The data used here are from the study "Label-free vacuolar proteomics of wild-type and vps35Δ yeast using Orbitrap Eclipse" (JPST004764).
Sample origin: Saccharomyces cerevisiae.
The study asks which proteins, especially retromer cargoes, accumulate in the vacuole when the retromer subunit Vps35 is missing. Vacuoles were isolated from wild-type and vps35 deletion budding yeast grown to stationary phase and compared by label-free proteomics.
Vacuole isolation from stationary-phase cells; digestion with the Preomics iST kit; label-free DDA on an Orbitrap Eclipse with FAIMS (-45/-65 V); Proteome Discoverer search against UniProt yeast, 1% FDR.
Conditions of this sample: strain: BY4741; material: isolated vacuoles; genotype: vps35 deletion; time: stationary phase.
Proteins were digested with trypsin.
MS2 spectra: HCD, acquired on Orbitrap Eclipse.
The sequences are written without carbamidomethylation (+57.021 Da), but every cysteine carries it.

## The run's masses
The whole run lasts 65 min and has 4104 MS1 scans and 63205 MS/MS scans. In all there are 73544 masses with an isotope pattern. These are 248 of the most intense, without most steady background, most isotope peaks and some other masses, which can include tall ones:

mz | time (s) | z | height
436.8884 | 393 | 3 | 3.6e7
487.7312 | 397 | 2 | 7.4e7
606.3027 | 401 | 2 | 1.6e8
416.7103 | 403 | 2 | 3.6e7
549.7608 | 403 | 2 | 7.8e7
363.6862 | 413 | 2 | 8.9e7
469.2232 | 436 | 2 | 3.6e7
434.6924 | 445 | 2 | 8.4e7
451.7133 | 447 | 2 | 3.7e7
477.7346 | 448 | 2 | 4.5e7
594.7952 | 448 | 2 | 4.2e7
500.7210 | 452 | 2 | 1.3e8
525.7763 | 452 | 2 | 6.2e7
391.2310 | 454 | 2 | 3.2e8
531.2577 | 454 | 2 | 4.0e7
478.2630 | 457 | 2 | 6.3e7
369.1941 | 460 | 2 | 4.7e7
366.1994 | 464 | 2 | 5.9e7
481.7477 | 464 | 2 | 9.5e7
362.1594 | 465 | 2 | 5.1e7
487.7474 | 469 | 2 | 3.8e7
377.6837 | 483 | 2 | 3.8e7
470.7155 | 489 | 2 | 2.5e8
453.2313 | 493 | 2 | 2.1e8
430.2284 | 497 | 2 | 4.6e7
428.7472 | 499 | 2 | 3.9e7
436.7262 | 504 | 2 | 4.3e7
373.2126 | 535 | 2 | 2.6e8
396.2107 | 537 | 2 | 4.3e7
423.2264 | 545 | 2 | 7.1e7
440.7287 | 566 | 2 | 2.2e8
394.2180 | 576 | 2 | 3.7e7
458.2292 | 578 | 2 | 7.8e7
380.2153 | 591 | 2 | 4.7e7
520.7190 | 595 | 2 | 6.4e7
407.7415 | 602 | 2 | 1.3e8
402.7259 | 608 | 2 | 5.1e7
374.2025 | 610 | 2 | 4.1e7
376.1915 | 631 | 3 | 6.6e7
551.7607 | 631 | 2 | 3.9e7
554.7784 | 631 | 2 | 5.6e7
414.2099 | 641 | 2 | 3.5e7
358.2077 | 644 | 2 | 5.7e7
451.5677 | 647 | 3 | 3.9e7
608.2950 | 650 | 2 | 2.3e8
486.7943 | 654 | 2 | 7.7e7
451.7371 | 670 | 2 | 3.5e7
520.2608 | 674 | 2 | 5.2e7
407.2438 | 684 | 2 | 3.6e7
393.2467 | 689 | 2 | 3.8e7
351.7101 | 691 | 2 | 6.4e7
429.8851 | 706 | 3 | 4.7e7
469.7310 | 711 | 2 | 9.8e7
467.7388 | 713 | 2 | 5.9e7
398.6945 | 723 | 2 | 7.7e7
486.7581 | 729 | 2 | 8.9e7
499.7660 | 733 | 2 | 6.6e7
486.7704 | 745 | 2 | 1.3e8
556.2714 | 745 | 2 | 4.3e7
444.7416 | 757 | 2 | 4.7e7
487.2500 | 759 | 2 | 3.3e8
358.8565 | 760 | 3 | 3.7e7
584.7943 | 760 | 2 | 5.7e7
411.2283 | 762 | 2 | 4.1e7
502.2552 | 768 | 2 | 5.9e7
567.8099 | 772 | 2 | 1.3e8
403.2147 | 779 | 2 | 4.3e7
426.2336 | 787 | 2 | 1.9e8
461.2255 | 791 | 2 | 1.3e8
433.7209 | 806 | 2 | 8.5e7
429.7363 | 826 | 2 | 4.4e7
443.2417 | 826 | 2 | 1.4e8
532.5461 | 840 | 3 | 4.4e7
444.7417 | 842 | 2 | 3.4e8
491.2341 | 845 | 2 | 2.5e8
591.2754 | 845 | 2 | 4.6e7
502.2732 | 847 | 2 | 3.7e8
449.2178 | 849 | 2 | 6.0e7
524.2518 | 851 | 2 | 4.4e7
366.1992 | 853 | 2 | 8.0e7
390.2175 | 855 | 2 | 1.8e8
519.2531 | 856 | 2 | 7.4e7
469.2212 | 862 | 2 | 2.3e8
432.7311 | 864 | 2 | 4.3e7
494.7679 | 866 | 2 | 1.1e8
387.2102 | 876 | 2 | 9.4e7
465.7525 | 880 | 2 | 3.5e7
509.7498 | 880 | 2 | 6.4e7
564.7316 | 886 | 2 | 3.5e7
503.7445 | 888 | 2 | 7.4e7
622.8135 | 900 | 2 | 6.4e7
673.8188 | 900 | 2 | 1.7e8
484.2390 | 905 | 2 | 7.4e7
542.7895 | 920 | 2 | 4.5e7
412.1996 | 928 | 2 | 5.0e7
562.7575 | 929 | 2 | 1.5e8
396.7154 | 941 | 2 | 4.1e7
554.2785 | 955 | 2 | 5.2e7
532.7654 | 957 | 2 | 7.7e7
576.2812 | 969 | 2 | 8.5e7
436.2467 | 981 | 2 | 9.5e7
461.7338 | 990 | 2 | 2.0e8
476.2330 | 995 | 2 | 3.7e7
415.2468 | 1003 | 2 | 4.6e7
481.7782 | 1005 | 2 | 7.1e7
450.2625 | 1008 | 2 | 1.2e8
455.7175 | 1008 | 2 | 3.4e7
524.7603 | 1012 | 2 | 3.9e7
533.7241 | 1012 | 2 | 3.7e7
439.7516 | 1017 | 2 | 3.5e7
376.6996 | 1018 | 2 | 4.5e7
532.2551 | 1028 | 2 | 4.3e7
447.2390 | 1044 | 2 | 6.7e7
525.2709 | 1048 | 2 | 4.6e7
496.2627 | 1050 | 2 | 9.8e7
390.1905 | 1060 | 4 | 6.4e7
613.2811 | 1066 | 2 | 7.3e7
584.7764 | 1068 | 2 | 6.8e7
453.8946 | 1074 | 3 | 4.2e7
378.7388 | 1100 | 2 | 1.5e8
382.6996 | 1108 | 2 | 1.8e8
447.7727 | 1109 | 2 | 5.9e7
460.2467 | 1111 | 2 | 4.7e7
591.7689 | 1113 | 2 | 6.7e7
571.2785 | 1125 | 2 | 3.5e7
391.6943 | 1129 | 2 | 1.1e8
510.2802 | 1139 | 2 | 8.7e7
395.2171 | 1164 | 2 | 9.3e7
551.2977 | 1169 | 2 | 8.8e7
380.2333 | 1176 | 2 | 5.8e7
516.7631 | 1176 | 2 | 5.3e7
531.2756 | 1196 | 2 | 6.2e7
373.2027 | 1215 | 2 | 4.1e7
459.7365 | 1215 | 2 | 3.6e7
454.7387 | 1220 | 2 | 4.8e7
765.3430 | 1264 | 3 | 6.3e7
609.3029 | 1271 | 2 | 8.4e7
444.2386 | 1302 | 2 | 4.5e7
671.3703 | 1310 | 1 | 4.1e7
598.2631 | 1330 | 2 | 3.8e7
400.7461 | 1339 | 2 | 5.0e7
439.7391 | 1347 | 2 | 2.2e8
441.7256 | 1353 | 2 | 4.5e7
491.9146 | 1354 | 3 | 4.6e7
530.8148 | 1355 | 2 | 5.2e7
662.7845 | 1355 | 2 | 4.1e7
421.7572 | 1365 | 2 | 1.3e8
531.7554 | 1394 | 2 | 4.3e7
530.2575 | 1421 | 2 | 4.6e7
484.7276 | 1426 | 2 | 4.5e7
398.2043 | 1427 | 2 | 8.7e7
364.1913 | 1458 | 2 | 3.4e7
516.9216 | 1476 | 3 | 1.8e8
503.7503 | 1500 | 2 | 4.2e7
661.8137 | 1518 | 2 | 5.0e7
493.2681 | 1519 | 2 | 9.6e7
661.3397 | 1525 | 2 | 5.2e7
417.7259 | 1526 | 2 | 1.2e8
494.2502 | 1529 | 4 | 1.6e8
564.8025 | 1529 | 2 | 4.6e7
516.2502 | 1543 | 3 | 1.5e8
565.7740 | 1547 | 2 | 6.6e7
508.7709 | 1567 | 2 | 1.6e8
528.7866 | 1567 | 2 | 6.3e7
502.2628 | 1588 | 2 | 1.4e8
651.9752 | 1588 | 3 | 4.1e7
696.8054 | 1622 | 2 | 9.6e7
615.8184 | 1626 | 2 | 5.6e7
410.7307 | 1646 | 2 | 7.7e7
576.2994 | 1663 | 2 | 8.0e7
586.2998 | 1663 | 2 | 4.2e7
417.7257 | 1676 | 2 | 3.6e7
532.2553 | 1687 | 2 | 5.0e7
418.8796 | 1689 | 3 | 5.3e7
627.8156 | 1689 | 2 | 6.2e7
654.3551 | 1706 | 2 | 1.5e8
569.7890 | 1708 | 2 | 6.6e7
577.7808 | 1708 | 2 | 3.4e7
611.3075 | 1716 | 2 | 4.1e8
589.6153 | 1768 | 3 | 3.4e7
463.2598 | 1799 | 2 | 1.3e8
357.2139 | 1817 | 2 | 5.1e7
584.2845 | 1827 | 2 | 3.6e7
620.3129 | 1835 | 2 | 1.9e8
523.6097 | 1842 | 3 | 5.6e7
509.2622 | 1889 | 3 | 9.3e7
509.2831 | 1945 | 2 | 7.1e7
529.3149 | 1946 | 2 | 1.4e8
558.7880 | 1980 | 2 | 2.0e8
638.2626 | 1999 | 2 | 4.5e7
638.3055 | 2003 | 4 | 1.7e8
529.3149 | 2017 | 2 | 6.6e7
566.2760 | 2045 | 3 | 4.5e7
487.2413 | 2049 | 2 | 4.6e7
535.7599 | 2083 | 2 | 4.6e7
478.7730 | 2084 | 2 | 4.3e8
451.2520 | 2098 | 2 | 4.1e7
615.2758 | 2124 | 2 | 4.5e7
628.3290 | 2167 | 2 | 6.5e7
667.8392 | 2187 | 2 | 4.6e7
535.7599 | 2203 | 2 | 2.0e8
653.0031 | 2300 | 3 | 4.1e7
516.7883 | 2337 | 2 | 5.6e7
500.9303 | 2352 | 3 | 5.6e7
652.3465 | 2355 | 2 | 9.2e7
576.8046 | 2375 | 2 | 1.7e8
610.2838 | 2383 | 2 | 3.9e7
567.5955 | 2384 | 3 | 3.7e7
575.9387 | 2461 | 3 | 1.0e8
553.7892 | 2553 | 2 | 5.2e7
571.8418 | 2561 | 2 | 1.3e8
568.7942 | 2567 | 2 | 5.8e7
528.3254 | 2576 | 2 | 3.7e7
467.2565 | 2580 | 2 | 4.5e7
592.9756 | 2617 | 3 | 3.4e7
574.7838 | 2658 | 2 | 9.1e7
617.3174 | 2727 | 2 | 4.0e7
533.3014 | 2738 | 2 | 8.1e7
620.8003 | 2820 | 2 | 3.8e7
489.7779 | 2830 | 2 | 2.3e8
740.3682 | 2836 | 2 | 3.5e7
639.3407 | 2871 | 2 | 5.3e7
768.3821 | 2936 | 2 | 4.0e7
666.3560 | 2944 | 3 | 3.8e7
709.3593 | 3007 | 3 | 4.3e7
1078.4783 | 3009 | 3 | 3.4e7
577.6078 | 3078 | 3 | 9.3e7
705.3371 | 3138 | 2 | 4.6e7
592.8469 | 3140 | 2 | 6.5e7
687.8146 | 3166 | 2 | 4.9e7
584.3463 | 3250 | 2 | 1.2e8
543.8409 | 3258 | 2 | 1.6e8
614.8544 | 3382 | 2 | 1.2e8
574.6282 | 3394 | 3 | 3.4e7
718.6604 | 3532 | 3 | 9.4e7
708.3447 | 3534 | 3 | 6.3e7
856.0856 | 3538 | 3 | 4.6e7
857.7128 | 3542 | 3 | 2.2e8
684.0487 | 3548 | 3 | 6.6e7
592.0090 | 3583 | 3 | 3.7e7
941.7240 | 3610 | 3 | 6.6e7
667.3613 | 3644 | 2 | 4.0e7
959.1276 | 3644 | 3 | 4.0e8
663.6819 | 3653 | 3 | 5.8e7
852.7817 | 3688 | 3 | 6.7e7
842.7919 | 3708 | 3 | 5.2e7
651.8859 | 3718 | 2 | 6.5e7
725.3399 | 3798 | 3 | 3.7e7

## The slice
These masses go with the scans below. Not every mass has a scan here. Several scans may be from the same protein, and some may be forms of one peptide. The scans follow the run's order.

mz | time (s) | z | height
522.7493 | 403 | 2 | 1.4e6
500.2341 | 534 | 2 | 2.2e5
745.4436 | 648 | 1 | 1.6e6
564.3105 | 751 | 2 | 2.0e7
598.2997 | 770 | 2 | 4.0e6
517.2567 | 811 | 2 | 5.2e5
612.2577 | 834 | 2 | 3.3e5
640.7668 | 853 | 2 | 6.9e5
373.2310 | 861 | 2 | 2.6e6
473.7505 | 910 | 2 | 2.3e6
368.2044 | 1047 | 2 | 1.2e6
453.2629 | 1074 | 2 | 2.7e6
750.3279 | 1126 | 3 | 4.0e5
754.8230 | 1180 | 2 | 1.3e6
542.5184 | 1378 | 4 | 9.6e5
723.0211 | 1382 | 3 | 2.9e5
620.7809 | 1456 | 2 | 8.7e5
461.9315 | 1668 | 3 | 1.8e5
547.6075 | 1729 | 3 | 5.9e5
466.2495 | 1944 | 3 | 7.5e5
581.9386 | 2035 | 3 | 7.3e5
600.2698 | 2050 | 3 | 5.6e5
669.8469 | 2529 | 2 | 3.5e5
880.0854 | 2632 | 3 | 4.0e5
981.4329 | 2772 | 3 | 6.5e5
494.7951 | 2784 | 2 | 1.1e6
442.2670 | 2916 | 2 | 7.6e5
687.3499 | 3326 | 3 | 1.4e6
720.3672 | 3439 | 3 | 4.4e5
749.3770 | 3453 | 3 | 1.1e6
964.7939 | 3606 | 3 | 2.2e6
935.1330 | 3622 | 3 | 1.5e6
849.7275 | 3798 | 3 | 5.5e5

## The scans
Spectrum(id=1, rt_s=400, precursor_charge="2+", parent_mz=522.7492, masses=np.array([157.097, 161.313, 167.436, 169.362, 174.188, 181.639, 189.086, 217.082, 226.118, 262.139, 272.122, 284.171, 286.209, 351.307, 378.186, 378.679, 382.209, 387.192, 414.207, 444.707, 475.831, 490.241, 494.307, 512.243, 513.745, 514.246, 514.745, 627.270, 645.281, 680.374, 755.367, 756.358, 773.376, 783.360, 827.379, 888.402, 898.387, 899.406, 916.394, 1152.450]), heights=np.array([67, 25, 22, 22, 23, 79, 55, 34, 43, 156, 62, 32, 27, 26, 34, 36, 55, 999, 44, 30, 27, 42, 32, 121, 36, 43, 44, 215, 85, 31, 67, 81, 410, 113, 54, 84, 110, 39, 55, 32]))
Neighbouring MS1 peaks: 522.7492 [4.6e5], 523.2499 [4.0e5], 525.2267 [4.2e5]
Annotation:
- y2 +DK, 262.139
- y6, 773.376
- y6 2+, 387.192
- y7 +D, 888.402
- y7 2+, 444.707
- b2 +GV, 157.097
- b3 +D, 272.122
- b7, 783.360
- b8 +D, 898.387
- y6-H2O, 755.367
- y6-H2O 2+, 378.186
- y6-NH3 2+, 378.679
- precursor-H2O 2+, 513.745
- int. PREE, 512.243
- int. PREED, 627.270
- precursor-H2O 2+ isotope, 514.246
- precursor-H2O 2+ 2nd isotope, 514.745
Best candidate: GVDPREEDK - fairly confident, 95%
From: Cell division control protein 48 (CDC48, P25694)

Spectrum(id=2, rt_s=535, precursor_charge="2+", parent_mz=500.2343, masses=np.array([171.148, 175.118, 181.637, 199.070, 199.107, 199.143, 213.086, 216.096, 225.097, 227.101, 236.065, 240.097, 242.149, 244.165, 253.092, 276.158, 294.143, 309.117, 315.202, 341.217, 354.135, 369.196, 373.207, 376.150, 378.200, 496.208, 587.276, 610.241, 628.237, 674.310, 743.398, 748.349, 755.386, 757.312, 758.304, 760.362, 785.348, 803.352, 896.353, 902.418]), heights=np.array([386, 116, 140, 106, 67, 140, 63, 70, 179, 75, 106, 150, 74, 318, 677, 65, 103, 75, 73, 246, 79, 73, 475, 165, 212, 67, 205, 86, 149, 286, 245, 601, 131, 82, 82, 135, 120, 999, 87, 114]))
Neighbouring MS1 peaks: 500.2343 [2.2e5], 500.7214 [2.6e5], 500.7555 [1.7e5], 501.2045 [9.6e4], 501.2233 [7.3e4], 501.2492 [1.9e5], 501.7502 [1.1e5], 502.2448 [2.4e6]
Annotation: no assignments
Best candidate: unknown

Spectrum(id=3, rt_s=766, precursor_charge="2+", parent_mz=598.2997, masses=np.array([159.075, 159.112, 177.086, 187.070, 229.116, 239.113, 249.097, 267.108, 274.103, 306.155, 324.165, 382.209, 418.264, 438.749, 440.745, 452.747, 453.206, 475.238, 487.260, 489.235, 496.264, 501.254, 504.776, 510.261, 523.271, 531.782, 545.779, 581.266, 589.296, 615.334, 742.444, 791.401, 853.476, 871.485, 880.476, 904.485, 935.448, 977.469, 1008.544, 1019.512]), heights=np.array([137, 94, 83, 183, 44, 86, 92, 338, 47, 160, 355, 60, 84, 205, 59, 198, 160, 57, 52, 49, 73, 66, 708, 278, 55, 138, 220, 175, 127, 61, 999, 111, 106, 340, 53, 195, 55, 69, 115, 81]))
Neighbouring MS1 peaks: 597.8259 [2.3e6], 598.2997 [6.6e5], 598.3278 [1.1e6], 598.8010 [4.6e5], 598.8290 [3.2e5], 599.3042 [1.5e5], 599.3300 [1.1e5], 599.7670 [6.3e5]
Annotation:
- y2 +AS, 177.086
- y6, 615.334
- y8 +HK, 880.476
- y8 2+, 440.745
- b2 +GE, 187.070
- b5 +EHK, 581.266
- b7 +PL, 791.401
- b8 +L, 904.485
- b8 2+, 452.747
- b9 +D, 1019.512
- b9 2+, 510.261
- b10 2+ +A, 545.779
- y3-H2O, 274.103
- y9-H2O 2+, 496.264
- b9-H2O 2+, 501.254
- a2, 159.075
- precursor-H2O 2+, 589.296
Best candidate: GEEHKPLLDAS - confident, 99%
From: Cell division control protein 48 (CDC48, P25694)

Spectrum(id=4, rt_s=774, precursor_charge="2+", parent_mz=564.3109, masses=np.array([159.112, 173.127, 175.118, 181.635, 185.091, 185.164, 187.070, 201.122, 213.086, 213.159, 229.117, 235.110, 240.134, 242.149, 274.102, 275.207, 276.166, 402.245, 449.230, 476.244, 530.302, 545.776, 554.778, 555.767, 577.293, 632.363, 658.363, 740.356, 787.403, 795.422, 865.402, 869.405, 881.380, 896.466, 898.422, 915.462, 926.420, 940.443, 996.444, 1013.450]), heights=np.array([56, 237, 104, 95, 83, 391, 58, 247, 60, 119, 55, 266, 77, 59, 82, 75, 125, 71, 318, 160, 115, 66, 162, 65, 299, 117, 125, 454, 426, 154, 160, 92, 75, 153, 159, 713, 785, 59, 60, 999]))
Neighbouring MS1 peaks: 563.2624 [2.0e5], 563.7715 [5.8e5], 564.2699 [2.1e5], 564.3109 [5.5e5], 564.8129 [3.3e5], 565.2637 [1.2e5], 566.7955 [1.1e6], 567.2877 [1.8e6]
Annotation:
- y1 +R, 175.118
- y3 +NL, 402.245
- y4 +Q, 530.302
- y5 +Q, 658.363
- y6 +E, 787.403
- y7 +Q, 915.462
- b2 +VI, 213.159
- y7-H2O 2+, 449.230
- a2, 185.164
Best candidate: VIQEQQNLR - confident, 99%
From: UPF0768 protein YBL029C-A (YBL029C-A, Q3E756)

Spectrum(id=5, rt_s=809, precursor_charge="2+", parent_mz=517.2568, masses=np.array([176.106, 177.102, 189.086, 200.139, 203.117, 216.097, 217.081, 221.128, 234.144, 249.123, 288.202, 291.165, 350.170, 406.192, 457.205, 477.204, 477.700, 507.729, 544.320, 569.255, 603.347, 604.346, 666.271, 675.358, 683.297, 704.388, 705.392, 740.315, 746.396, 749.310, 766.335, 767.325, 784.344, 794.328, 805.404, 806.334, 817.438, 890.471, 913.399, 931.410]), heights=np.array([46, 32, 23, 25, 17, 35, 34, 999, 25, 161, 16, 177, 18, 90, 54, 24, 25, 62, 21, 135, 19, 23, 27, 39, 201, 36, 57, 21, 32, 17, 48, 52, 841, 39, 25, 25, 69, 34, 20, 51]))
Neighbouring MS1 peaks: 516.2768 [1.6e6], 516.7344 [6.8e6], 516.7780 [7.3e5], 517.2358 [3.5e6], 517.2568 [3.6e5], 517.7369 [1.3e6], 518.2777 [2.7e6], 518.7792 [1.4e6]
Annotation:
- y2 +IR, 288.202
- y4 +QQ, 544.320
- y5 +M, 675.358
- y6 +A, 746.396
- y7 +A, 817.438
- b2 +SE, 217.081
- a2, 189.086
Best candidate: SEAAMQQIR - fairly confident, 85% / other - doubtful, 15%
From: Cell division control protein 48 (CDC48, P25694)

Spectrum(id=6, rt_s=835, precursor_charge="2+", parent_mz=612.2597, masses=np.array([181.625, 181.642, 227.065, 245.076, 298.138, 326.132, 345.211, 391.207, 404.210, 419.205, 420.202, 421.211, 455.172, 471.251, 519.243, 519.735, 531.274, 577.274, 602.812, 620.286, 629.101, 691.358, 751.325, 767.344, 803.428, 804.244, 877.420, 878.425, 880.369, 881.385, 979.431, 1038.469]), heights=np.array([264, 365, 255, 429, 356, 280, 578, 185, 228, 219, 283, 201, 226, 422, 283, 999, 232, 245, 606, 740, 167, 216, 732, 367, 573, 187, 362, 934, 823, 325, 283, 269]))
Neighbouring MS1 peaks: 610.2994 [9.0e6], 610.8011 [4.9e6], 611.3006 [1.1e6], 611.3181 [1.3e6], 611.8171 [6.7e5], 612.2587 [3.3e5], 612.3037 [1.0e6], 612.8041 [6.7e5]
Annotation:
- y4, 404.210
- y5 +D, 519.243
- y6 +T, 620.286
- y7 +M, 751.325
- y8 +E, 880.369
- y9 +V, 979.431
- b2 +ED, 245.076
- b2-H2O, 227.065
- b3-H2O, 326.132
- b4-H2O, 455.172
Best candidate: EDVEMTDEGAK - confident, 99%
From: Cell division control protein 48 (CDC48, P25694)

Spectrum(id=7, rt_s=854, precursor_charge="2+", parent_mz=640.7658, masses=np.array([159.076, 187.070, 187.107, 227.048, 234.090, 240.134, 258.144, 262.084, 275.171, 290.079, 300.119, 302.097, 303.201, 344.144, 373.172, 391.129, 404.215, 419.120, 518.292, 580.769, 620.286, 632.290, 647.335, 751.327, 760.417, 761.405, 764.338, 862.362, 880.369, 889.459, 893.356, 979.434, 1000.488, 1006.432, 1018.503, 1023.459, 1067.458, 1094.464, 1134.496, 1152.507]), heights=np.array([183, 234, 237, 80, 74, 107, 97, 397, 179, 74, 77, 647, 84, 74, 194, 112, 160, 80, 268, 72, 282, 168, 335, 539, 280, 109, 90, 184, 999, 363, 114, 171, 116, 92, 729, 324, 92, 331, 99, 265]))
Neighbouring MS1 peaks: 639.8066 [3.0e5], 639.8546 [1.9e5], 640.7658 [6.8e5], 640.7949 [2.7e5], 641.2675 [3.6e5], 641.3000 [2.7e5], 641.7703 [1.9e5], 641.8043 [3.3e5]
Against scan 6, the neutral mass is about 57.01 Da heavier. Shared peaks include scan 6's y4, y6, y7, y8 and y9.
Annotation:
- y3 +GAK, 275.171
- y4 +E, 404.215
- y6 +TD, 620.286
- y7 +M, 751.327
- y8 +E, 880.369
- y9 +V, 979.434
- y10 +D, 1094.464
- b2 +GE, 187.070
- b3 +D, 302.097
- y3-NH3, 258.144
- y8-H2O, 862.362
- a2, 159.076
- int. EDV, 344.144
Best candidate: GEDVEMTDEGAK - confident, 99%
From: Cell division control protein 48 (CDC48, P25694)

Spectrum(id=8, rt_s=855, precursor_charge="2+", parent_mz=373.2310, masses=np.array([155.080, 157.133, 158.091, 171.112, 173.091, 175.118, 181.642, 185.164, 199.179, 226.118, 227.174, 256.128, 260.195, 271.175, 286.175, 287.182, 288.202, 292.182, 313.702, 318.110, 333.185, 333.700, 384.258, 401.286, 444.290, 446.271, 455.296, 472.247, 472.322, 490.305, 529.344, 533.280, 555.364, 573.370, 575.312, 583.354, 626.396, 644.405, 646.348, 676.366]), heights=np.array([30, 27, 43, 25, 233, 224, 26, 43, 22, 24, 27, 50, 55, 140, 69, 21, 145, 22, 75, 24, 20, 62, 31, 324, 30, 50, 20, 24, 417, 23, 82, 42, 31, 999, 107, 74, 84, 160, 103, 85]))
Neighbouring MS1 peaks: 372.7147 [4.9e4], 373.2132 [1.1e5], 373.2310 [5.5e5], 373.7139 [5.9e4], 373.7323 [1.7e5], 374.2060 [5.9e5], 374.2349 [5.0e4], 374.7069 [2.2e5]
Annotation:
- y1 +R, 175.118
- y2 +L, 288.202
- y3 +I, 401.286
- y4 +A, 472.322
- y5 +T, 573.370
- y6 +A, 644.405
- b2 +TA, 173.091
- y1-NH3, 158.091
- y2-NH3, 271.175
- y3-NH3, 384.258
- y4-NH3, 455.296
- y5-H2O, 555.364
- y6-H2O, 626.396
- y6-H2O 2+, 313.702
- b2-H2O, 155.080
- b3-H2O, 256.128
- int. IL-CO, 199.179
- int. IL, 227.174
- int. TAI, 286.175
Best candidate: TATAILR - confident, 99%
From: Cell division control protein 48 (CDC48, P25694)
Likely also present: VAELASR (2+), giving b2 171.112, y3 333.185, y4 446.271, y5 575.312, y6 646.348

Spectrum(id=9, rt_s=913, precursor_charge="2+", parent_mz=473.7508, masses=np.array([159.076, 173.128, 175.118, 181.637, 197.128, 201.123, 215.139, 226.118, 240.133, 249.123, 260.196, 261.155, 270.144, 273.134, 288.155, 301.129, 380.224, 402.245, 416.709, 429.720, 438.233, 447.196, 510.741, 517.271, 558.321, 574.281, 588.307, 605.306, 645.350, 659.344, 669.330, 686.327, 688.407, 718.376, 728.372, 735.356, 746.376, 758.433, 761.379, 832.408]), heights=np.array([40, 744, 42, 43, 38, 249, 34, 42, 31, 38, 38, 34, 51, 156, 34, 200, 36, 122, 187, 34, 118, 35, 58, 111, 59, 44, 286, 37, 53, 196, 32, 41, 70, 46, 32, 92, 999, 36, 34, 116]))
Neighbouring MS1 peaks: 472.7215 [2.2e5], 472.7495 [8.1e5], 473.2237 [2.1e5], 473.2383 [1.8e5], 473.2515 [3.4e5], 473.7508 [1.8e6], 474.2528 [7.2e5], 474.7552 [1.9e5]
Annotation:
- y1 +R, 175.118
- y3 +NI, 402.245
- y4 +D, 517.271
- y5 +A, 588.307
- y6 +A, 659.344
- y7 +S, 746.376
- b2 +SL, 201.123
- b3 +S, 288.155
- y7-H2O, 728.372
- b3-H2O, 270.144
- a2, 173.128
- int. SA, 159.076
Best candidate: SLSAADNIR - confident, 99%
From: Pre-mRNA-splicing factor ATP-dependent RNA helicase PRP43 (PRP43, P53131)

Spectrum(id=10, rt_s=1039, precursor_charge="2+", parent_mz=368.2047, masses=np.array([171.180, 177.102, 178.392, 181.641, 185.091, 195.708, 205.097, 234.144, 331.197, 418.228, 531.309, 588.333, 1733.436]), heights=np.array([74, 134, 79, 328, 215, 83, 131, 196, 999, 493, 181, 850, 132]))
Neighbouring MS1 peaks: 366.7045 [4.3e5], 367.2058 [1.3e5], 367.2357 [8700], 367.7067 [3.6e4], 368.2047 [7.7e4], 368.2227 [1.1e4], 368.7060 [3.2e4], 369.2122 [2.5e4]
Annotation:
- y2 +SK, 234.144
- y3 +P, 331.197
- y4 +S, 418.228
- y5 +L, 531.309
- y6 +G, 588.333
- b2 +FG, 205.097
- a2, 177.102
- int. SP, 185.091
Best candidate: FGLSPSK - confident, 99%
From: Cell division control protein 48 (CDC48, P25694)

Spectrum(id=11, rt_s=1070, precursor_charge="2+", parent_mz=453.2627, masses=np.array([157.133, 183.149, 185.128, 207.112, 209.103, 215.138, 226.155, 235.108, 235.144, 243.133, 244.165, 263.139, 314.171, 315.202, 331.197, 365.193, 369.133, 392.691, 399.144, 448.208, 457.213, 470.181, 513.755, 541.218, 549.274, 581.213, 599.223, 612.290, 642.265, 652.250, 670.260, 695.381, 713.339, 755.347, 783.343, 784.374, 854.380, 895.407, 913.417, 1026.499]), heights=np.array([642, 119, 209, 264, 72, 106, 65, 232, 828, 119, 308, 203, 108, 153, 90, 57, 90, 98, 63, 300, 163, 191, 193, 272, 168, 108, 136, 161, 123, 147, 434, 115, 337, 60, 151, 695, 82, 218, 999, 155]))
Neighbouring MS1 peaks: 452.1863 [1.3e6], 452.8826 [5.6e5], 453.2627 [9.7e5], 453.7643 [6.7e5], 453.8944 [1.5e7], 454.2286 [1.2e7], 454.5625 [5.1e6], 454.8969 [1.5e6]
Annotation:
- y3 +PSK, 331.197
- y6 +NLH, 695.381
- y3-NH3, 314.171
- a2, 183.149
Best candidate: PINLHPSK - doubtful, 35% / other - leaning, 65%
From: Large ribosomal subunit protein uL24B (RPL26B, P53221) (or a close relative), if the peptide is right

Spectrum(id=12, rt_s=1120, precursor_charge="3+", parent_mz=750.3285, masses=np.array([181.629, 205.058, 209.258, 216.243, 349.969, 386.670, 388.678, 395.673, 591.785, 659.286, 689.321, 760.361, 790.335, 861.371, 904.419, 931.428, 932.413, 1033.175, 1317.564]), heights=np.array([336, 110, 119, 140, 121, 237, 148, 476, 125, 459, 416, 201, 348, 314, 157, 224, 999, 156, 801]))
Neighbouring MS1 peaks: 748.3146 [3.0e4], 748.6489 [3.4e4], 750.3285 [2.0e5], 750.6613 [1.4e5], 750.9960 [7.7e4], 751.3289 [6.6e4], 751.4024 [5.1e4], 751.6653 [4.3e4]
Annotation: no assignments
Best candidate: no confident match

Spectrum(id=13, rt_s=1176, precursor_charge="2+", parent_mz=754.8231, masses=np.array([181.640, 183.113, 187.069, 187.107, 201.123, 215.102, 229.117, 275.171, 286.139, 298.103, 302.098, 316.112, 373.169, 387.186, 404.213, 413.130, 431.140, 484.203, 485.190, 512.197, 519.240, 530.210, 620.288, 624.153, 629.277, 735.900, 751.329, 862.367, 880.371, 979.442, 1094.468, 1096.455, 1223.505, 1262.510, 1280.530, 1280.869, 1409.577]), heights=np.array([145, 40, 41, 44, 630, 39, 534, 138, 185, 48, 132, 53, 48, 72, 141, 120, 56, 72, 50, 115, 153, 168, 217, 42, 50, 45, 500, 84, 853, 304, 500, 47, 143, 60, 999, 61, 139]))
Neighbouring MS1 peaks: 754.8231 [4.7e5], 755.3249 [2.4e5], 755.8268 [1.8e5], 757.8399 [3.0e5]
Against scan 7, the neutral mass is about 228.11 Da heavier. Shared peaks include that scan's y3, y4, y6, y7, y8, y9 and y10. Moved by the same mass: that scan's b3 to 530.210 (b5 here).
Annotation:
- y3 +GAK, 275.171
- y4 +E, 404.213
- y5 +D, 519.240
- y6 +T, 620.288
- y7 +M, 751.329
- y8 +E, 880.371
- y9 +V, 979.442
- y10 +D, 1094.468
- y11 +E, 1223.505
- y12 +G, 1280.530
- y13 +E, 1409.577
- b2 +VE, 229.117
- b3 +G, 286.139
- b5 +ED, 530.210
- b6 +V, 629.277
- y4-NH3, 387.186
- y8-H2O, 862.367
- y12-H2O, 1262.510
- b5-H2O, 512.197
- a2, 201.123
- int. EG, 187.069
- int. DV-CO, 187.107
- int. DV, 215.102
- int. EGE-H2O, 298.103
- int. GED, 302.098
- int. EGE, 316.112
- int. EGED, 431.140
Best candidate: VEGEDVEMTDEGAK - confident, 99%
From: Cell division control protein 48 (CDC48, P25694)

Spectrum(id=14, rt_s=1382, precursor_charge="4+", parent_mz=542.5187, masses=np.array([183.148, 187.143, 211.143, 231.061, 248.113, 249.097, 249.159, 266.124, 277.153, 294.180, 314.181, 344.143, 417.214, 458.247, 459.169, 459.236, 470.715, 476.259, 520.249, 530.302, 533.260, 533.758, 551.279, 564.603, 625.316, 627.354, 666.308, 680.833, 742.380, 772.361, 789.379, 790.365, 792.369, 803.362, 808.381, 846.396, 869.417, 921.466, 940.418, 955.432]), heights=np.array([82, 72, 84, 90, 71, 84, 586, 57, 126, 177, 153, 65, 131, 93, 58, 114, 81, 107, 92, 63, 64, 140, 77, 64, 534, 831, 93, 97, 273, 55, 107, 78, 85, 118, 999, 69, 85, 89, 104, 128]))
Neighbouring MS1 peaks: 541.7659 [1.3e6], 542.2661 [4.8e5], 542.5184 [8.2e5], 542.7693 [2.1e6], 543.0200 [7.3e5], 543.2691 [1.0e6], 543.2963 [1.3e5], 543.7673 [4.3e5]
Annotation:
- y2 +FK, 294.180
- y5 +AGE, 551.279
- y6 +D, 666.308
- y7 +H, 803.362
- y8 +H, 940.418
- y8 2+, 470.715
- y9 2+ +V, 520.249
- y11 2+ +PL, 625.316
- y11 3+, 417.214
- y15 2+, 846.396
- y15 3+, 564.603
- b2 +QH, 266.124
- b4 +PL, 476.259
- b7 +PSE, 789.379
- y2-NH3, 277.153
- y12-H2O 2+, 680.833
- b2-H2O, 248.113
- b2-NH3, 249.097
- b4-H2O, 458.247
- b4-NH3, 459.236
- b7-NH3, 772.361
- b13-H2O 2+, 742.380
- int. PL-CO, 183.148
- int. PL, 211.143
Best candidate: QHPLPSEEPLVHHDAGEFK - confident, 99%
From: Pre-mRNA-splicing factor ATP-dependent RNA helicase PRP43 (PRP43, P53131)
Likely also present: DDIDPGAINR (2+), giving b2 231.061, b3 344.143, b4 459.169, y5 530.302, y6 627.354

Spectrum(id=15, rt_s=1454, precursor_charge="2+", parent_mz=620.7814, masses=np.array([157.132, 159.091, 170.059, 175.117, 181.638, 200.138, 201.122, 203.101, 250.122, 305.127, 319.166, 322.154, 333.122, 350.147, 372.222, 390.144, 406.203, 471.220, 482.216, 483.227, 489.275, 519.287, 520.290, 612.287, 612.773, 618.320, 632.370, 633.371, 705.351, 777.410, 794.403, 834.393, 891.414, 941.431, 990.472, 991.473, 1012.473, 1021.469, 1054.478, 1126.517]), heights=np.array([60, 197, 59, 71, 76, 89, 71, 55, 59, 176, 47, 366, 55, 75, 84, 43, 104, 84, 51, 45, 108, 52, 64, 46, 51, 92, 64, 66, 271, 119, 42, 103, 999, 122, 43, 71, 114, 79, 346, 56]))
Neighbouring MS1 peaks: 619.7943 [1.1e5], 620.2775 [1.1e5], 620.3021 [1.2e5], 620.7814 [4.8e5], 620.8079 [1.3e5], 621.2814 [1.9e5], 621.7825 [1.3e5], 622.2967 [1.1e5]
Annotation:
- y1 +R, 175.117
- y4 +SNI, 489.275
- y5 +E, 618.320
- y6 +S, 705.351
- y7 +E, 834.393
- y8 +G, 891.414
- y9 +Y, 1054.478
- b2 +WY, 350.147
- a2, 322.154
- immonium W, 159.091
Best candidate: WYGESESNIR - confident, 99%
From: Cell division control protein 48 (CDC48, P25694)

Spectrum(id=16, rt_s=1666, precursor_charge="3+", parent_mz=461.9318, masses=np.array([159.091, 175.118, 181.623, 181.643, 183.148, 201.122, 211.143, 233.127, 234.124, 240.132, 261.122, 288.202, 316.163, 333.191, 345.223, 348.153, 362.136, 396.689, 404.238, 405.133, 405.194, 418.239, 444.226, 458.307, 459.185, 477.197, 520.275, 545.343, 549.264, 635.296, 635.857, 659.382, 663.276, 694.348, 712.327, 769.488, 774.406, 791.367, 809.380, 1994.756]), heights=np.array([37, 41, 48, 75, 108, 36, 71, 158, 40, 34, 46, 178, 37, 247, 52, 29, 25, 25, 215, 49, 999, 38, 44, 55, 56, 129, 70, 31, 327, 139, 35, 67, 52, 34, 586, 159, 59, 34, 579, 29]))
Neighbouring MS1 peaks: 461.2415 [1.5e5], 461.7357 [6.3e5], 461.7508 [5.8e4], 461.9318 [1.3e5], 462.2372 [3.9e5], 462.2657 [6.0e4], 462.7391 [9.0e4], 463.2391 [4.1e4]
Annotation: no assignments
Best candidate: no confident match
Some peaks fit a peptide that may have been co-isolated: FDNSLIGR (2+), giving y1 175.118, y3 345.223, y4 458.307, y5 545.343, y6 659.382, y7 774.406

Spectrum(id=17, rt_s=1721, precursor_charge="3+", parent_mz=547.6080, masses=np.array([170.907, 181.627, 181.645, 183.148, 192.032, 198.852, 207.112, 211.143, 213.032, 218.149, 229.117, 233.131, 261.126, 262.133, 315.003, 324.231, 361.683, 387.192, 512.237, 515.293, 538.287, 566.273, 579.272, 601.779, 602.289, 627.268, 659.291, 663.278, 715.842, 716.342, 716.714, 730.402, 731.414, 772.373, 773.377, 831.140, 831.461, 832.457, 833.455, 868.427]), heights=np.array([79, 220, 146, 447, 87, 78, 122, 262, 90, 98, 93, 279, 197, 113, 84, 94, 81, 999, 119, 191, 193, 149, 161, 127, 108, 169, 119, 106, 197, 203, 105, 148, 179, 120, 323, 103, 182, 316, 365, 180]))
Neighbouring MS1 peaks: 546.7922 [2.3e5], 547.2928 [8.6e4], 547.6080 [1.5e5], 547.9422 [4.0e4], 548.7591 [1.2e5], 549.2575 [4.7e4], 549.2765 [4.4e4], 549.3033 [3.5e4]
Relative to scan 1, this peptide measures about 596.32 Da heavier. Recurring here: that scan's y6 and y6 2+. Moved by the same mass: scan 1's b3 to 868.427 (b9 here).
Annotation:
- y6, 773.377
- y6 2+, 387.192
- y10 2+, 566.273
- y11 2+ +A, 601.779
- y12 2+ +D, 659.291
- y13 2+ +L, 715.842
- y14 2+ +L, 772.373
- b2 +PL, 211.143
- b3 +L, 324.231
- b9, 868.427
- a2, 183.148
- int. LD, 229.117
- int. PREED, 627.268
- y13 2+ isotope, 716.342
Best candidate: PLLDASGVDPREEDK - fairly confident, 90%
From: Cell division control protein 48 (CDC48, P25694)

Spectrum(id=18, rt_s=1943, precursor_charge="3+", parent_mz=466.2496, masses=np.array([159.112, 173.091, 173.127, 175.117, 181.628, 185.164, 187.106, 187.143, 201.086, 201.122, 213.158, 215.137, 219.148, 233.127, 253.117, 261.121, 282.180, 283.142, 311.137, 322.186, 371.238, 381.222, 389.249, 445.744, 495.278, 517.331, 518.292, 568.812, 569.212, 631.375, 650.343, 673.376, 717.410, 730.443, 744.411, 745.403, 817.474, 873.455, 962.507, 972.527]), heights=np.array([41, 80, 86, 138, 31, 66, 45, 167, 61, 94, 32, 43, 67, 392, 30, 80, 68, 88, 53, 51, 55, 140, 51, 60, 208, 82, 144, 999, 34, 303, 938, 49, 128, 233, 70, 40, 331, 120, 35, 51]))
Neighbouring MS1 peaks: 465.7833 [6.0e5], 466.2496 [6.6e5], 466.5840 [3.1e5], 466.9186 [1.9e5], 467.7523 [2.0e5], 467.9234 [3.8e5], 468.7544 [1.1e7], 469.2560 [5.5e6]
Annotation:
- y1 +R, 175.117
- y3 +PV, 371.238
- y6 2+ +AYR, 381.222
- y7 2+ +E, 445.744
- y8 2+ +V, 495.278
- y9 2+ +F, 568.812
- y10 2+ +Y, 650.343
- b2 +PY, 261.121
- y5-NH3, 673.376
- y6-NH3, 744.411
- y7-NH3, 873.455
- y8-NH3, 972.527
- a2, 233.127
- int. EA-CO, 173.091
- int. EA, 201.086
- int. YF-CO, 283.142
- int. YF, 311.137
Best candidate: PYFVEAYRPVR - confident, 99%
From: Cell division control protein 48 (CDC48, P25694)

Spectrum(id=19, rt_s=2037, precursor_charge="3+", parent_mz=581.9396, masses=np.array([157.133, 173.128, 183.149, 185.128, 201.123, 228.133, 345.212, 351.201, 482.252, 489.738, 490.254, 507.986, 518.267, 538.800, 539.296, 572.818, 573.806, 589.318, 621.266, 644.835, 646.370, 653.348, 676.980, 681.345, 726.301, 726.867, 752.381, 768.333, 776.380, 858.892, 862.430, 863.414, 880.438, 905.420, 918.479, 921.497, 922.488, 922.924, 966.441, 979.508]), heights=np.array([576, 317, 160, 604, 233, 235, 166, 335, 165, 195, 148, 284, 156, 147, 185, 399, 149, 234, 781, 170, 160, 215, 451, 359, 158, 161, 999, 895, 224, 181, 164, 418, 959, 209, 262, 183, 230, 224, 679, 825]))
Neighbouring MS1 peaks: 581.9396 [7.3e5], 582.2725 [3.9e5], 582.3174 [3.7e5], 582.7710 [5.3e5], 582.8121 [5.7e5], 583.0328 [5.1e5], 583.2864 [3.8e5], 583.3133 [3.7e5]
Annotation:
- y6, 776.380
- y7 +E, 905.420
- b7, 726.301
- b6-H2O, 621.266
Best candidate: GTHDLDSIEGPFHYR - tentative, 60% / other - tentative, 40%
From: Phenylalanine--tRNA ligase beta subunit (FRS1, P15624), if the peptide is right

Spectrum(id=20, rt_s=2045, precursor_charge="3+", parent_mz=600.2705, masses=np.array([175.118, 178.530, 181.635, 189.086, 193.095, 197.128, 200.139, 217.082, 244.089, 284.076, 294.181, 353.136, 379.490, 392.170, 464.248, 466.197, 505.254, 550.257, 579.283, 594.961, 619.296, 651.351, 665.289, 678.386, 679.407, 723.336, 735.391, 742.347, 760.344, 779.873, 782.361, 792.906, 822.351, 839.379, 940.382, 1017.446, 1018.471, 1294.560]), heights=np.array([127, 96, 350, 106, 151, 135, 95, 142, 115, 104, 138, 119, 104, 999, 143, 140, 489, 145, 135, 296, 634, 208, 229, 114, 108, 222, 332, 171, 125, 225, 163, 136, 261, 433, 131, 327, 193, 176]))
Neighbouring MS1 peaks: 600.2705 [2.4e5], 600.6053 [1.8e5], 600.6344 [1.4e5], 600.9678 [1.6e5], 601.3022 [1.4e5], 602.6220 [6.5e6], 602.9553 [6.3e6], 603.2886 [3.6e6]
Annotation:
- y1 +R, 175.118
- y3 +GC, 392.170
- y4 +I, 505.254
- y5 +N, 619.296
- y6 +Y, 782.361
- y7 +G, 839.379
- b4, 466.197
- b5 +L, 579.283
- b6 +Y, 742.347
- b9 +SMG, 1017.446
- b11 +YN, 1294.560
- y7-NH3, 822.351
Best candidate: VNDHLYSMGYNIGCR - confident, 99%
From: Trafficking protein particle complex subunit BET3 (BET3, P36149)

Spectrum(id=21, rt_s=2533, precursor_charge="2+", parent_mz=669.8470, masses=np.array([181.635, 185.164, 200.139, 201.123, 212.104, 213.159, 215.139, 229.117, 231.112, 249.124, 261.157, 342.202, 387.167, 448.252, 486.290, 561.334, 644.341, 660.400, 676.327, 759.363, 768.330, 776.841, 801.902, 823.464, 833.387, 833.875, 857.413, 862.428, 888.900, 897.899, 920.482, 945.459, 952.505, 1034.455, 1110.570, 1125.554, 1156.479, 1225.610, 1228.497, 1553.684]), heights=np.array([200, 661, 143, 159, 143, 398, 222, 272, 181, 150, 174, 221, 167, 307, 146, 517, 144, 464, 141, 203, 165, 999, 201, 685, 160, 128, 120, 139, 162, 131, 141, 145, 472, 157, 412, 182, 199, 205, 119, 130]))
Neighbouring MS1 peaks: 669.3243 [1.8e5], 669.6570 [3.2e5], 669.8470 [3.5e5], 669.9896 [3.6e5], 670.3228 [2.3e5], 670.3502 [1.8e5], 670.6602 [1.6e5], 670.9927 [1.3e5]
Annotation:
- y4, 448.252
- y5 +L, 561.334
- y6 +V, 660.400
- y7 +Y, 823.464
- y8 +E, 952.505
- y10 +GT, 1110.570
- y11 +D, 1225.610
- b2 +LD, 229.117
- a2, 201.123
Best candidate: LDGTEYVLSSVR - confident, 99%
From: Mediator of RNA polymerase II transcription subunit 6 (MED6, P38782)

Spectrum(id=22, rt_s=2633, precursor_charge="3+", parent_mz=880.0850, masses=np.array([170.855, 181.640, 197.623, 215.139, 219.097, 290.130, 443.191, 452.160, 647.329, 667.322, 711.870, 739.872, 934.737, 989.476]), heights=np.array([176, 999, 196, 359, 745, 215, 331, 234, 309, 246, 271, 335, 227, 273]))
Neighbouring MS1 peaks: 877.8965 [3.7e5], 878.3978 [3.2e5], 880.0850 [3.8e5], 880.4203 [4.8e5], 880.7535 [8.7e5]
Annotation:
- y2 +AE, 219.097
- y3 +A, 290.130
- b6, 647.329
- b23 2+, 989.476
- b14-NH3 2+, 667.322
Best candidate: EILSGFHNAGPVAGAGAASGAAAAGGDAAAE - tentative, 60% / other - tentative, 40%
From: Large ribosomal subunit protein P1B (RPP1B, P10622), if the peptide is right

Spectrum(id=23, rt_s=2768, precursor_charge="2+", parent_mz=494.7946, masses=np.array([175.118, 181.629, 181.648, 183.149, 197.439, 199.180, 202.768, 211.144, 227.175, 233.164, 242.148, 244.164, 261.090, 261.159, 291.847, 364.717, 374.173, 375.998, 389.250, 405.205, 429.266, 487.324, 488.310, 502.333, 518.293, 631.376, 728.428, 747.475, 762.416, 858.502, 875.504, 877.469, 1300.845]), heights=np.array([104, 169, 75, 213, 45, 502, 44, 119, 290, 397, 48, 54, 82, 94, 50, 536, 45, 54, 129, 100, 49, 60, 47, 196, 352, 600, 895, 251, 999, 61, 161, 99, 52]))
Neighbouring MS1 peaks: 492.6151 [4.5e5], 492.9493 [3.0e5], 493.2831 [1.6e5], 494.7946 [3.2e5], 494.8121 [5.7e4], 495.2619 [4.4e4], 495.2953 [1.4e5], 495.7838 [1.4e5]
Annotation:
- y1 +R, 175.118
- y3 +IT, 389.250
- y4 +I, 502.333
- y5 +E, 631.376
- y6 +M, 762.416
- y7 +L, 875.504
- b2 +LL, 227.175
- a2, 199.180
- int. ME, 261.090
- int. LME, 374.173
Best candidate: LLMEIITR - confident, 99%
From: Pheromone-regulated membrane protein 8 (PRM8, P53174) (or a close relative)

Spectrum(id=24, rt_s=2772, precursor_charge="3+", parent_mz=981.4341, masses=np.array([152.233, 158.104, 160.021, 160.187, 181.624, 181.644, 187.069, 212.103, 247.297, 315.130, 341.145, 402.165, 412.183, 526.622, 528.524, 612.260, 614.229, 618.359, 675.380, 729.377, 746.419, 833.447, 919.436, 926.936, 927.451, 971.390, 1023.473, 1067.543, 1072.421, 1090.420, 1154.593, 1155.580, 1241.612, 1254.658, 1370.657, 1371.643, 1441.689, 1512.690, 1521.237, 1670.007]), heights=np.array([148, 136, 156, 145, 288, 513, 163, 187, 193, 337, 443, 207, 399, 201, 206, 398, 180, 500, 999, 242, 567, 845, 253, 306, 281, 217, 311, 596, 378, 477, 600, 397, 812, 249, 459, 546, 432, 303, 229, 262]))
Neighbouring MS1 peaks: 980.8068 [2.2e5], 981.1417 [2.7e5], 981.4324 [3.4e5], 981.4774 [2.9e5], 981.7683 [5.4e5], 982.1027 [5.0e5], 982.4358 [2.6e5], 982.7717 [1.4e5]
Annotation:
- y5, 618.359
- y6 +G, 675.380
- y7 +A, 746.419
- y8 +S, 833.447
- y10 +SF, 1067.543
- y11 +S, 1154.593
- y12 +S, 1241.612
- y13 +E, 1370.657
- y14 +A, 1441.689
- y18 2+, 926.936
- b2 +DA, 187.069
- b3 +Q, 315.130
- b4 +S, 402.165
- b11, 1090.420
- b11-H2O, 1072.421
- int. PN, 212.103
- int. PNE, 341.145
- int. PNEA, 412.183
- int. PNEAAE, 612.260
Best candidate: DAQSNDETAGTPNEAAESSSFSAGPNFIK - fairly confident, 90%
From: Pheromone-regulated membrane protein 8 (PRM8, P53174) (or a close relative)

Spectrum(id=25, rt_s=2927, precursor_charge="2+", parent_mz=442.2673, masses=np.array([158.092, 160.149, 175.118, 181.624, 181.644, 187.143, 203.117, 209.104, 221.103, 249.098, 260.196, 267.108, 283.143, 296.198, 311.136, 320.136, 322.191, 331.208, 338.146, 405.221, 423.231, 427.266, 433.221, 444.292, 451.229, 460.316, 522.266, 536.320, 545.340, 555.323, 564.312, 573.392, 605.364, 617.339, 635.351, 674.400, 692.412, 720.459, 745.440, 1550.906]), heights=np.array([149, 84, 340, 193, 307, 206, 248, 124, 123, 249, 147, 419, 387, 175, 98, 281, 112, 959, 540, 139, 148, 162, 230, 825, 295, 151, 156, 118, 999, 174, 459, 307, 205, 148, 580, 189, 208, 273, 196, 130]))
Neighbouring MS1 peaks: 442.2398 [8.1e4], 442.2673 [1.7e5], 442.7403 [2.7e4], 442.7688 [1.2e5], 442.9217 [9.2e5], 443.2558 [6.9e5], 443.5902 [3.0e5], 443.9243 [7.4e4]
Annotation:
- y2 +IK, 260.196
- y5 +LSL, 573.392
- y6 +F, 720.459
- b2 +YF, 311.136
- a2, 283.143
Best candidate: YFLSLIK - leaning, 80% / YFLSLLK - doubtful, 10%
Mass alone cannot separate the I and L versions.
From: Pheromone-regulated membrane protein 8 (PRM8, P53174) (or a close relative)

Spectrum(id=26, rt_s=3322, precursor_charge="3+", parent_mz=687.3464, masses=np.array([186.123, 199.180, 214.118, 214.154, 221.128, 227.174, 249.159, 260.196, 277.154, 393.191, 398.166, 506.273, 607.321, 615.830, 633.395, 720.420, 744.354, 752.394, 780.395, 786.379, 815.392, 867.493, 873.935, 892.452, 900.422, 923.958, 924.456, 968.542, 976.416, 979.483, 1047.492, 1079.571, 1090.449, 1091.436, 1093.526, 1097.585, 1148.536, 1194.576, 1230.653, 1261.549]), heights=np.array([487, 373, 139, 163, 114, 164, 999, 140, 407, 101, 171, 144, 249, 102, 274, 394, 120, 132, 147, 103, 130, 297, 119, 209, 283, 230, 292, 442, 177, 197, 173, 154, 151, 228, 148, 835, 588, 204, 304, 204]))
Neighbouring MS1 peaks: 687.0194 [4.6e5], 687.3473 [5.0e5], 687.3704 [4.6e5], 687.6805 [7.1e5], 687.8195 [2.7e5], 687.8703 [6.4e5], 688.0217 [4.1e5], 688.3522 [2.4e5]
Annotation:
- y2 +LK, 260.196
- y11, 1230.653
- y11 2+, 615.830
- y14 2+ +DDV, 780.395
- y16 2+ +TW, 923.958
- b2 +NV, 214.118
- y11-NH3 2+, 607.321
- a2, 186.123
- y16 2+ isotope, 924.456
Best candidate: NVTWDDVGGLDEIKEELK - tentative, 55% / other - tentative, 45%
From: Cell division control protein 48 (CDC48, P25694), if the peptide is right

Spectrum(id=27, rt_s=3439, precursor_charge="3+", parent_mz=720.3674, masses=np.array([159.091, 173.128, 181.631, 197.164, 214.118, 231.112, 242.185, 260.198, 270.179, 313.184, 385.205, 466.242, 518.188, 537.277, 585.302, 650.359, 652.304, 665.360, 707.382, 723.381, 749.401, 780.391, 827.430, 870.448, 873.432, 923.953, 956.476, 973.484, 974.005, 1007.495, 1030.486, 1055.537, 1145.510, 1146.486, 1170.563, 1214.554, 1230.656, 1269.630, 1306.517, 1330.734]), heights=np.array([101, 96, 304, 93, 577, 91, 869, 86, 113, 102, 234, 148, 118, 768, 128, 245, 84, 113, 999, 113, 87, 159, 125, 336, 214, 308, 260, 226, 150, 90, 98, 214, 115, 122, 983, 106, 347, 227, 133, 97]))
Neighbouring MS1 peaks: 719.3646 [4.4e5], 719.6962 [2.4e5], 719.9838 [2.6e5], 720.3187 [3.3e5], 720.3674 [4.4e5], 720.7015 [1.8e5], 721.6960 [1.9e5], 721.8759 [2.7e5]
Annotation:
- y2 +LK, 260.198
- y11, 1230.656
- y12 2+ +V, 665.360
- y14 2+ +DD, 780.391
- y15 2+ +W, 873.432
- y16 2+ +T, 923.953
- y17 2+ +V, 973.484
- b2 +VN, 214.118
- b3 +V, 313.184
- y2-H2O, 242.185
- int. TWDD, 518.188
- immonium W, 159.091
Best candidate: VNVTWDDVGGLDEIKEELK - fairly confident, 90%
From: Cell division control protein 48 (CDC48, P25694)

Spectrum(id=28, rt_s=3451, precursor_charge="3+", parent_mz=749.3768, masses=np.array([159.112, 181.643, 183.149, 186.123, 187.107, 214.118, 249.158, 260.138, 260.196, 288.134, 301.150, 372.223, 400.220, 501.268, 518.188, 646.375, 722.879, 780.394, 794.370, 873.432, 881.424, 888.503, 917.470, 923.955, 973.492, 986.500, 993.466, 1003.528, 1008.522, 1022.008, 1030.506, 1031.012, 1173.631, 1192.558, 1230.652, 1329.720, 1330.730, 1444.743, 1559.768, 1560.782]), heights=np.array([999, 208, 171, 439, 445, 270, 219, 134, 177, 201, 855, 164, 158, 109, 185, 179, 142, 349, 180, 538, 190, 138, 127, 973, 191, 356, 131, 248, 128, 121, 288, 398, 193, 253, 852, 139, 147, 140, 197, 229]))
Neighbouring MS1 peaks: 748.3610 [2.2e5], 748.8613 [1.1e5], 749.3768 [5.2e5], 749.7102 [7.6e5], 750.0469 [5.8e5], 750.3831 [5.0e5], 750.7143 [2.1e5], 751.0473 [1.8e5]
Compared with scan 27, this peptide measures about 87.03 Da heavier. The peaks in common include scan 27's y2, y11, y14 2+, y15 2+, y16 2+ and y17 2+. Moved by the same mass: scan 27's b2 to 301.150 (b3 here), b3 to 400.220 (b4 here).
Annotation:
- y2 +LK, 260.196
- y5 +KEE, 646.375
- y7 +EI, 888.503
- y8 +D, 1003.528
- y10 +GL, 1173.631
- y11 +G, 1230.652
- y12 +V, 1329.720
- y13 +D, 1444.743
- y13 2+, 722.879
- y14 +D, 1559.768
- y14 2+, 780.394
- y15 2+ +W, 873.432
- y16 2+ +T, 923.955
- y17 2+ +V, 973.492
- y18 2+ +N, 1030.506
- b2 +SV, 187.107
- b3 +N, 301.150
- b4 +V, 400.220
- b5 +T, 501.268
- y8-NH3, 986.500
- a2, 159.112
- a4, 372.223
- int. VN-CO, 186.123
- int. VN, 214.118
- int. TW-CO, 260.138
- int. TW, 288.134
- int. TWDD, 518.188
- y18 2+ isotope, 1031.012
- y12 isotope, 1330.730
- y14 isotope, 1560.782
Best candidate: SVNVTWDDVGGLDEIKEELK - confident, 99%
From: Cell division control protein 48 (CDC48, P25694)

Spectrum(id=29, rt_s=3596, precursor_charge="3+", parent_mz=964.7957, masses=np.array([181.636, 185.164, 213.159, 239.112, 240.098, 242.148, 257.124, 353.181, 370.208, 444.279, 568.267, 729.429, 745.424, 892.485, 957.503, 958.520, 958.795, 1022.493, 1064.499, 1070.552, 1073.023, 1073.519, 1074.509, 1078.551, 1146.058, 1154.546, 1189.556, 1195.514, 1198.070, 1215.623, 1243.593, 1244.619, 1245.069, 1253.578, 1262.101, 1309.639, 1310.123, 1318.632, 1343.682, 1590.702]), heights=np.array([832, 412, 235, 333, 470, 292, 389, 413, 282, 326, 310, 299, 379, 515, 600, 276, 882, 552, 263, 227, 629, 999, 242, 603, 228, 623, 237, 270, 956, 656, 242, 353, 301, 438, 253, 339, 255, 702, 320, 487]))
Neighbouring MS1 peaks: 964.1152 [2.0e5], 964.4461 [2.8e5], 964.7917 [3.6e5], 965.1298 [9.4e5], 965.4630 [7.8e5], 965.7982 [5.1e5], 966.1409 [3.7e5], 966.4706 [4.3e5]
Annotation:
- y6, 729.429
- y7 +Y, 892.485
- y8 +W, 1078.551
- y9 +H, 1215.623
- y10 +Q, 1343.682
- y16 2+, 1022.493
- y17 2+ +T, 1073.023
- y18 2+ +Y, 1154.546
- y19 2+ +S, 1198.070
- y20 2+ +Q, 1262.101
- y21 2+ +L, 1318.632
- b2 +QQ, 257.124
- b3 +L, 370.208
- y17-NH3 2+, 1064.499
- y18-NH3 2+, 1146.058
- y19-NH3 2+, 1189.556
- y20-NH3 2+, 1253.578
- y21-H2O 2+, 1309.639
- y21-NH3 2+, 1310.123
- b2-H2O, 239.112
- b2-NH3, 240.098
- b3-NH3, 353.181
- b5-NH3, 568.267
- precursor-H2O 3+, 958.795
- int. QL, 242.148
- y17 2+ isotope, 1073.519
Best candidate: QQLQSYTSDEQQLQHWYELLQAR - confident, 99%
From: Inner kinetochore subunit NKP2 (NKP2, Q06162)

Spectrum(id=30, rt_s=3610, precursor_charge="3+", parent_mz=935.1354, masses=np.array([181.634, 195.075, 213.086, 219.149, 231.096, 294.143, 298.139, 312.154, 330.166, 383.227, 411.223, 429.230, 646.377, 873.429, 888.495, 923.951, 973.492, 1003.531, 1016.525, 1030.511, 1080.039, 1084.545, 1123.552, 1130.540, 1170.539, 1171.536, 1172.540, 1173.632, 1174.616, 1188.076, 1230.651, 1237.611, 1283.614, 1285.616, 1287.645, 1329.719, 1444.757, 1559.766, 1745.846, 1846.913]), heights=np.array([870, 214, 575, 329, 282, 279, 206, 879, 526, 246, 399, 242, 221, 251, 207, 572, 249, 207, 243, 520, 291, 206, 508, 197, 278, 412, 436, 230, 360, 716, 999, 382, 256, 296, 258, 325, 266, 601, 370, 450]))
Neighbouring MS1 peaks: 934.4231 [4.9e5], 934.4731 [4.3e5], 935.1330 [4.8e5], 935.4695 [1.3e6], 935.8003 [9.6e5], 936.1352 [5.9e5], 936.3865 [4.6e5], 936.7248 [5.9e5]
Against scan 28, the neutral mass is about 557.28 Da heavier. Recurring here: that scan's y11, y12, y13, y14, y15 2+, y16 2+, y17 2+ and y18 2+.
Annotation:
- y5, 646.377
- y7 +EI, 888.495
- y8 +D, 1003.531
- y10 +GL, 1173.632
- y11 +G, 1230.651
- y12 +V, 1329.719
- y13 +D, 1444.757
- y14 +D, 1559.766
- y15 +W, 1745.846
- y15 2+, 873.429
- y16 +T, 1846.913
- y16 2+, 923.951
- y17 2+ +V, 973.492
- y18 2+ +N, 1030.511
- y19 2+ +V, 1080.039
- y20 2+ +S, 1123.552
- y21 2+ +E, 1188.076
- y22 2+ +V, 1237.611
- b2 +ET, 231.096
- b3 +V, 330.166
- b4 +V, 429.230
- b2-H2O, 213.086
- b3-H2O, 312.154
- b4-H2O, 411.223
Best candidate: ETVVESVNVTWDDVGGLDEIKEELK - confident, 99%
From: Cell division control protein 48 (CDC48, P25694)

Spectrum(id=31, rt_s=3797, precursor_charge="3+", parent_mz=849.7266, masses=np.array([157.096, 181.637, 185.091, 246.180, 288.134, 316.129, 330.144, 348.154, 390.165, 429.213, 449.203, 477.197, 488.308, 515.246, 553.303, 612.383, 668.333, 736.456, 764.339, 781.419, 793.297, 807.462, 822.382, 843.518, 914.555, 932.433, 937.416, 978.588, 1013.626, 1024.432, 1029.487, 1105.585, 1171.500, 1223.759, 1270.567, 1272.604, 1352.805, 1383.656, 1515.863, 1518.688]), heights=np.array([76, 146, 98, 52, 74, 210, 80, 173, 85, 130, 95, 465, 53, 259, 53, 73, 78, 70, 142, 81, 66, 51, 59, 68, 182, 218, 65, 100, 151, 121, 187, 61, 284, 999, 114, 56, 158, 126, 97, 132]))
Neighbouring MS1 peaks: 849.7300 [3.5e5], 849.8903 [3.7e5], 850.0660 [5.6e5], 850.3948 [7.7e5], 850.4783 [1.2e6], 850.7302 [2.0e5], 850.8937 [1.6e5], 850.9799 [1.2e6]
Annotation:
- y6, 764.339
- y8 +PA, 932.433
- y9 +P, 1029.487
- y9 2+, 515.246
- b13, 1518.688
Best candidate: LGIDDLVHFDFMDPPAPETMMR - tentative, 60% / other - tentative, 40%
From: Pre-mRNA-splicing factor ATP-dependent RNA helicase PRP43 (PRP43, P53131), if the peptide is right
Likely also present: SPYEPIVAELLLEVK (2+), giving b2 185.091, y2 246.180, b3 348.154, b4 477.197, y4 488.308, y7 843.518, y8 914.555, y9 1013.626, y11 1223.759, y12 1352.805, y13 1515.863

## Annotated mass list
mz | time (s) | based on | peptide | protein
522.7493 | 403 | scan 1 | GVDPREEDK | CDC48
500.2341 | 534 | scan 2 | unknown | -
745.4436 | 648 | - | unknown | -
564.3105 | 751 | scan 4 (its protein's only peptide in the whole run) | VIQEQQNLR | YBL029C-A (rests on one peptide)
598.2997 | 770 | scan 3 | GEEHKPLLDAS | CDC48
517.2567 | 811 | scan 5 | SEAAMQQIR | CDC48
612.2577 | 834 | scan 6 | EDVEMTDEGAK | CDC48
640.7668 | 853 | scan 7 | GEDVEMTDEGAK | CDC48
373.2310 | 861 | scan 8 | TATAILR | CDC48
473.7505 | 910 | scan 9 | SLSAADNIR | PRP43
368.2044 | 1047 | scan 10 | FGLSPSK | CDC48
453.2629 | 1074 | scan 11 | PINLHPSK (only a guess) | RPL26B (or a close relative), if the peptide is right
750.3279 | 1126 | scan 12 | unknown | -
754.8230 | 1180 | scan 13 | VEGEDVEMTDEGAK | CDC48
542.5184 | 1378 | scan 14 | QHPLPSEEPLVHHDAGEFK | PRP43
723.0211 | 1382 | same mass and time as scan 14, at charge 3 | QHPLPSEEPLVHHDAGEFK | PRP43
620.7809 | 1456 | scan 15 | WYGESESNIR | CDC48
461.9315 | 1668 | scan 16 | unknown | -
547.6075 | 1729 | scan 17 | PLLDASGVDPREEDK | CDC48
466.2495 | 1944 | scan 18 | PYFVEAYRPVR | CDC48
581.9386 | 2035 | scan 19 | GTHDLDSIEGPFHYR (uncertain) | FRS1, if the peptide is right
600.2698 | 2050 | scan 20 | VNDHLYSMGYNIGCR | BET3
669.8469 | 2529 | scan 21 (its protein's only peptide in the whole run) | LDGTEYVLSSVR | MED6 (rests on one peptide)
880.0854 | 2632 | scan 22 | EILSGFHNAGPVAGAGAASGAAAAGGDAAAE (uncertain) | RPP1B, if the peptide is right
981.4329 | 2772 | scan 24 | DAQSNDETAGTPNEAAESSSFSAGPNFIK | PRM8 (or a close relative)
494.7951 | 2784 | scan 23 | LLMEIITR | PRM8 (or a close relative)
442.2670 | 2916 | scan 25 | YFLSLIK (I or L uncertain) | PRM8 (or a close relative)
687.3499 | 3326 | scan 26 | NVTWDDVGGLDEIKEELK (uncertain) | CDC48, if the peptide is right
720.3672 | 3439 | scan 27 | VNVTWDDVGGLDEIKEELK | CDC48
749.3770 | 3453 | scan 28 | SVNVTWDDVGGLDEIKEELK | CDC48
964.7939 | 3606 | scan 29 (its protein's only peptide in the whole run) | QQLQSYTSDEQQLQHWYELLQAR | NKP2 (rests on one peptide)
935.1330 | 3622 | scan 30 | ETVVESVNVTWDDVGGLDEIKEELK | CDC48
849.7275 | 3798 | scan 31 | LGIDDLVHFDFMDPPAPETMMR (uncertain) | PRP43, if the peptide is right

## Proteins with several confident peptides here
- Scans 1, 3, 5, 6, 7, 8, 10, 13, 15, 17, 18, 27, 28 and 30: 14 peptides of Cell division control protein 48 (CDC48, P25694). These scans cover residues 2-28, 147-157, 426-434, 476-500, 516-522, 561-570 and 727-740 of its 835 residues. Scan 26 may belong here too.
- Scans 9 and 14: 2 peptides of Pre-mRNA-splicing factor ATP-dependent RNA helicase PRP43 (PRP43, P53131). These scans cover residues 33-51 and 612-620 of its 767 residues. Scan 31 may belong here too.
- Scans 23, 24 and 25: 3 peptides of Pheromone-regulated membrane protein 8 (PRM8, P53174). These scans cover residues 110-117, 158-164 and 181-209 of its 237 residues. Each could also come from a close relative.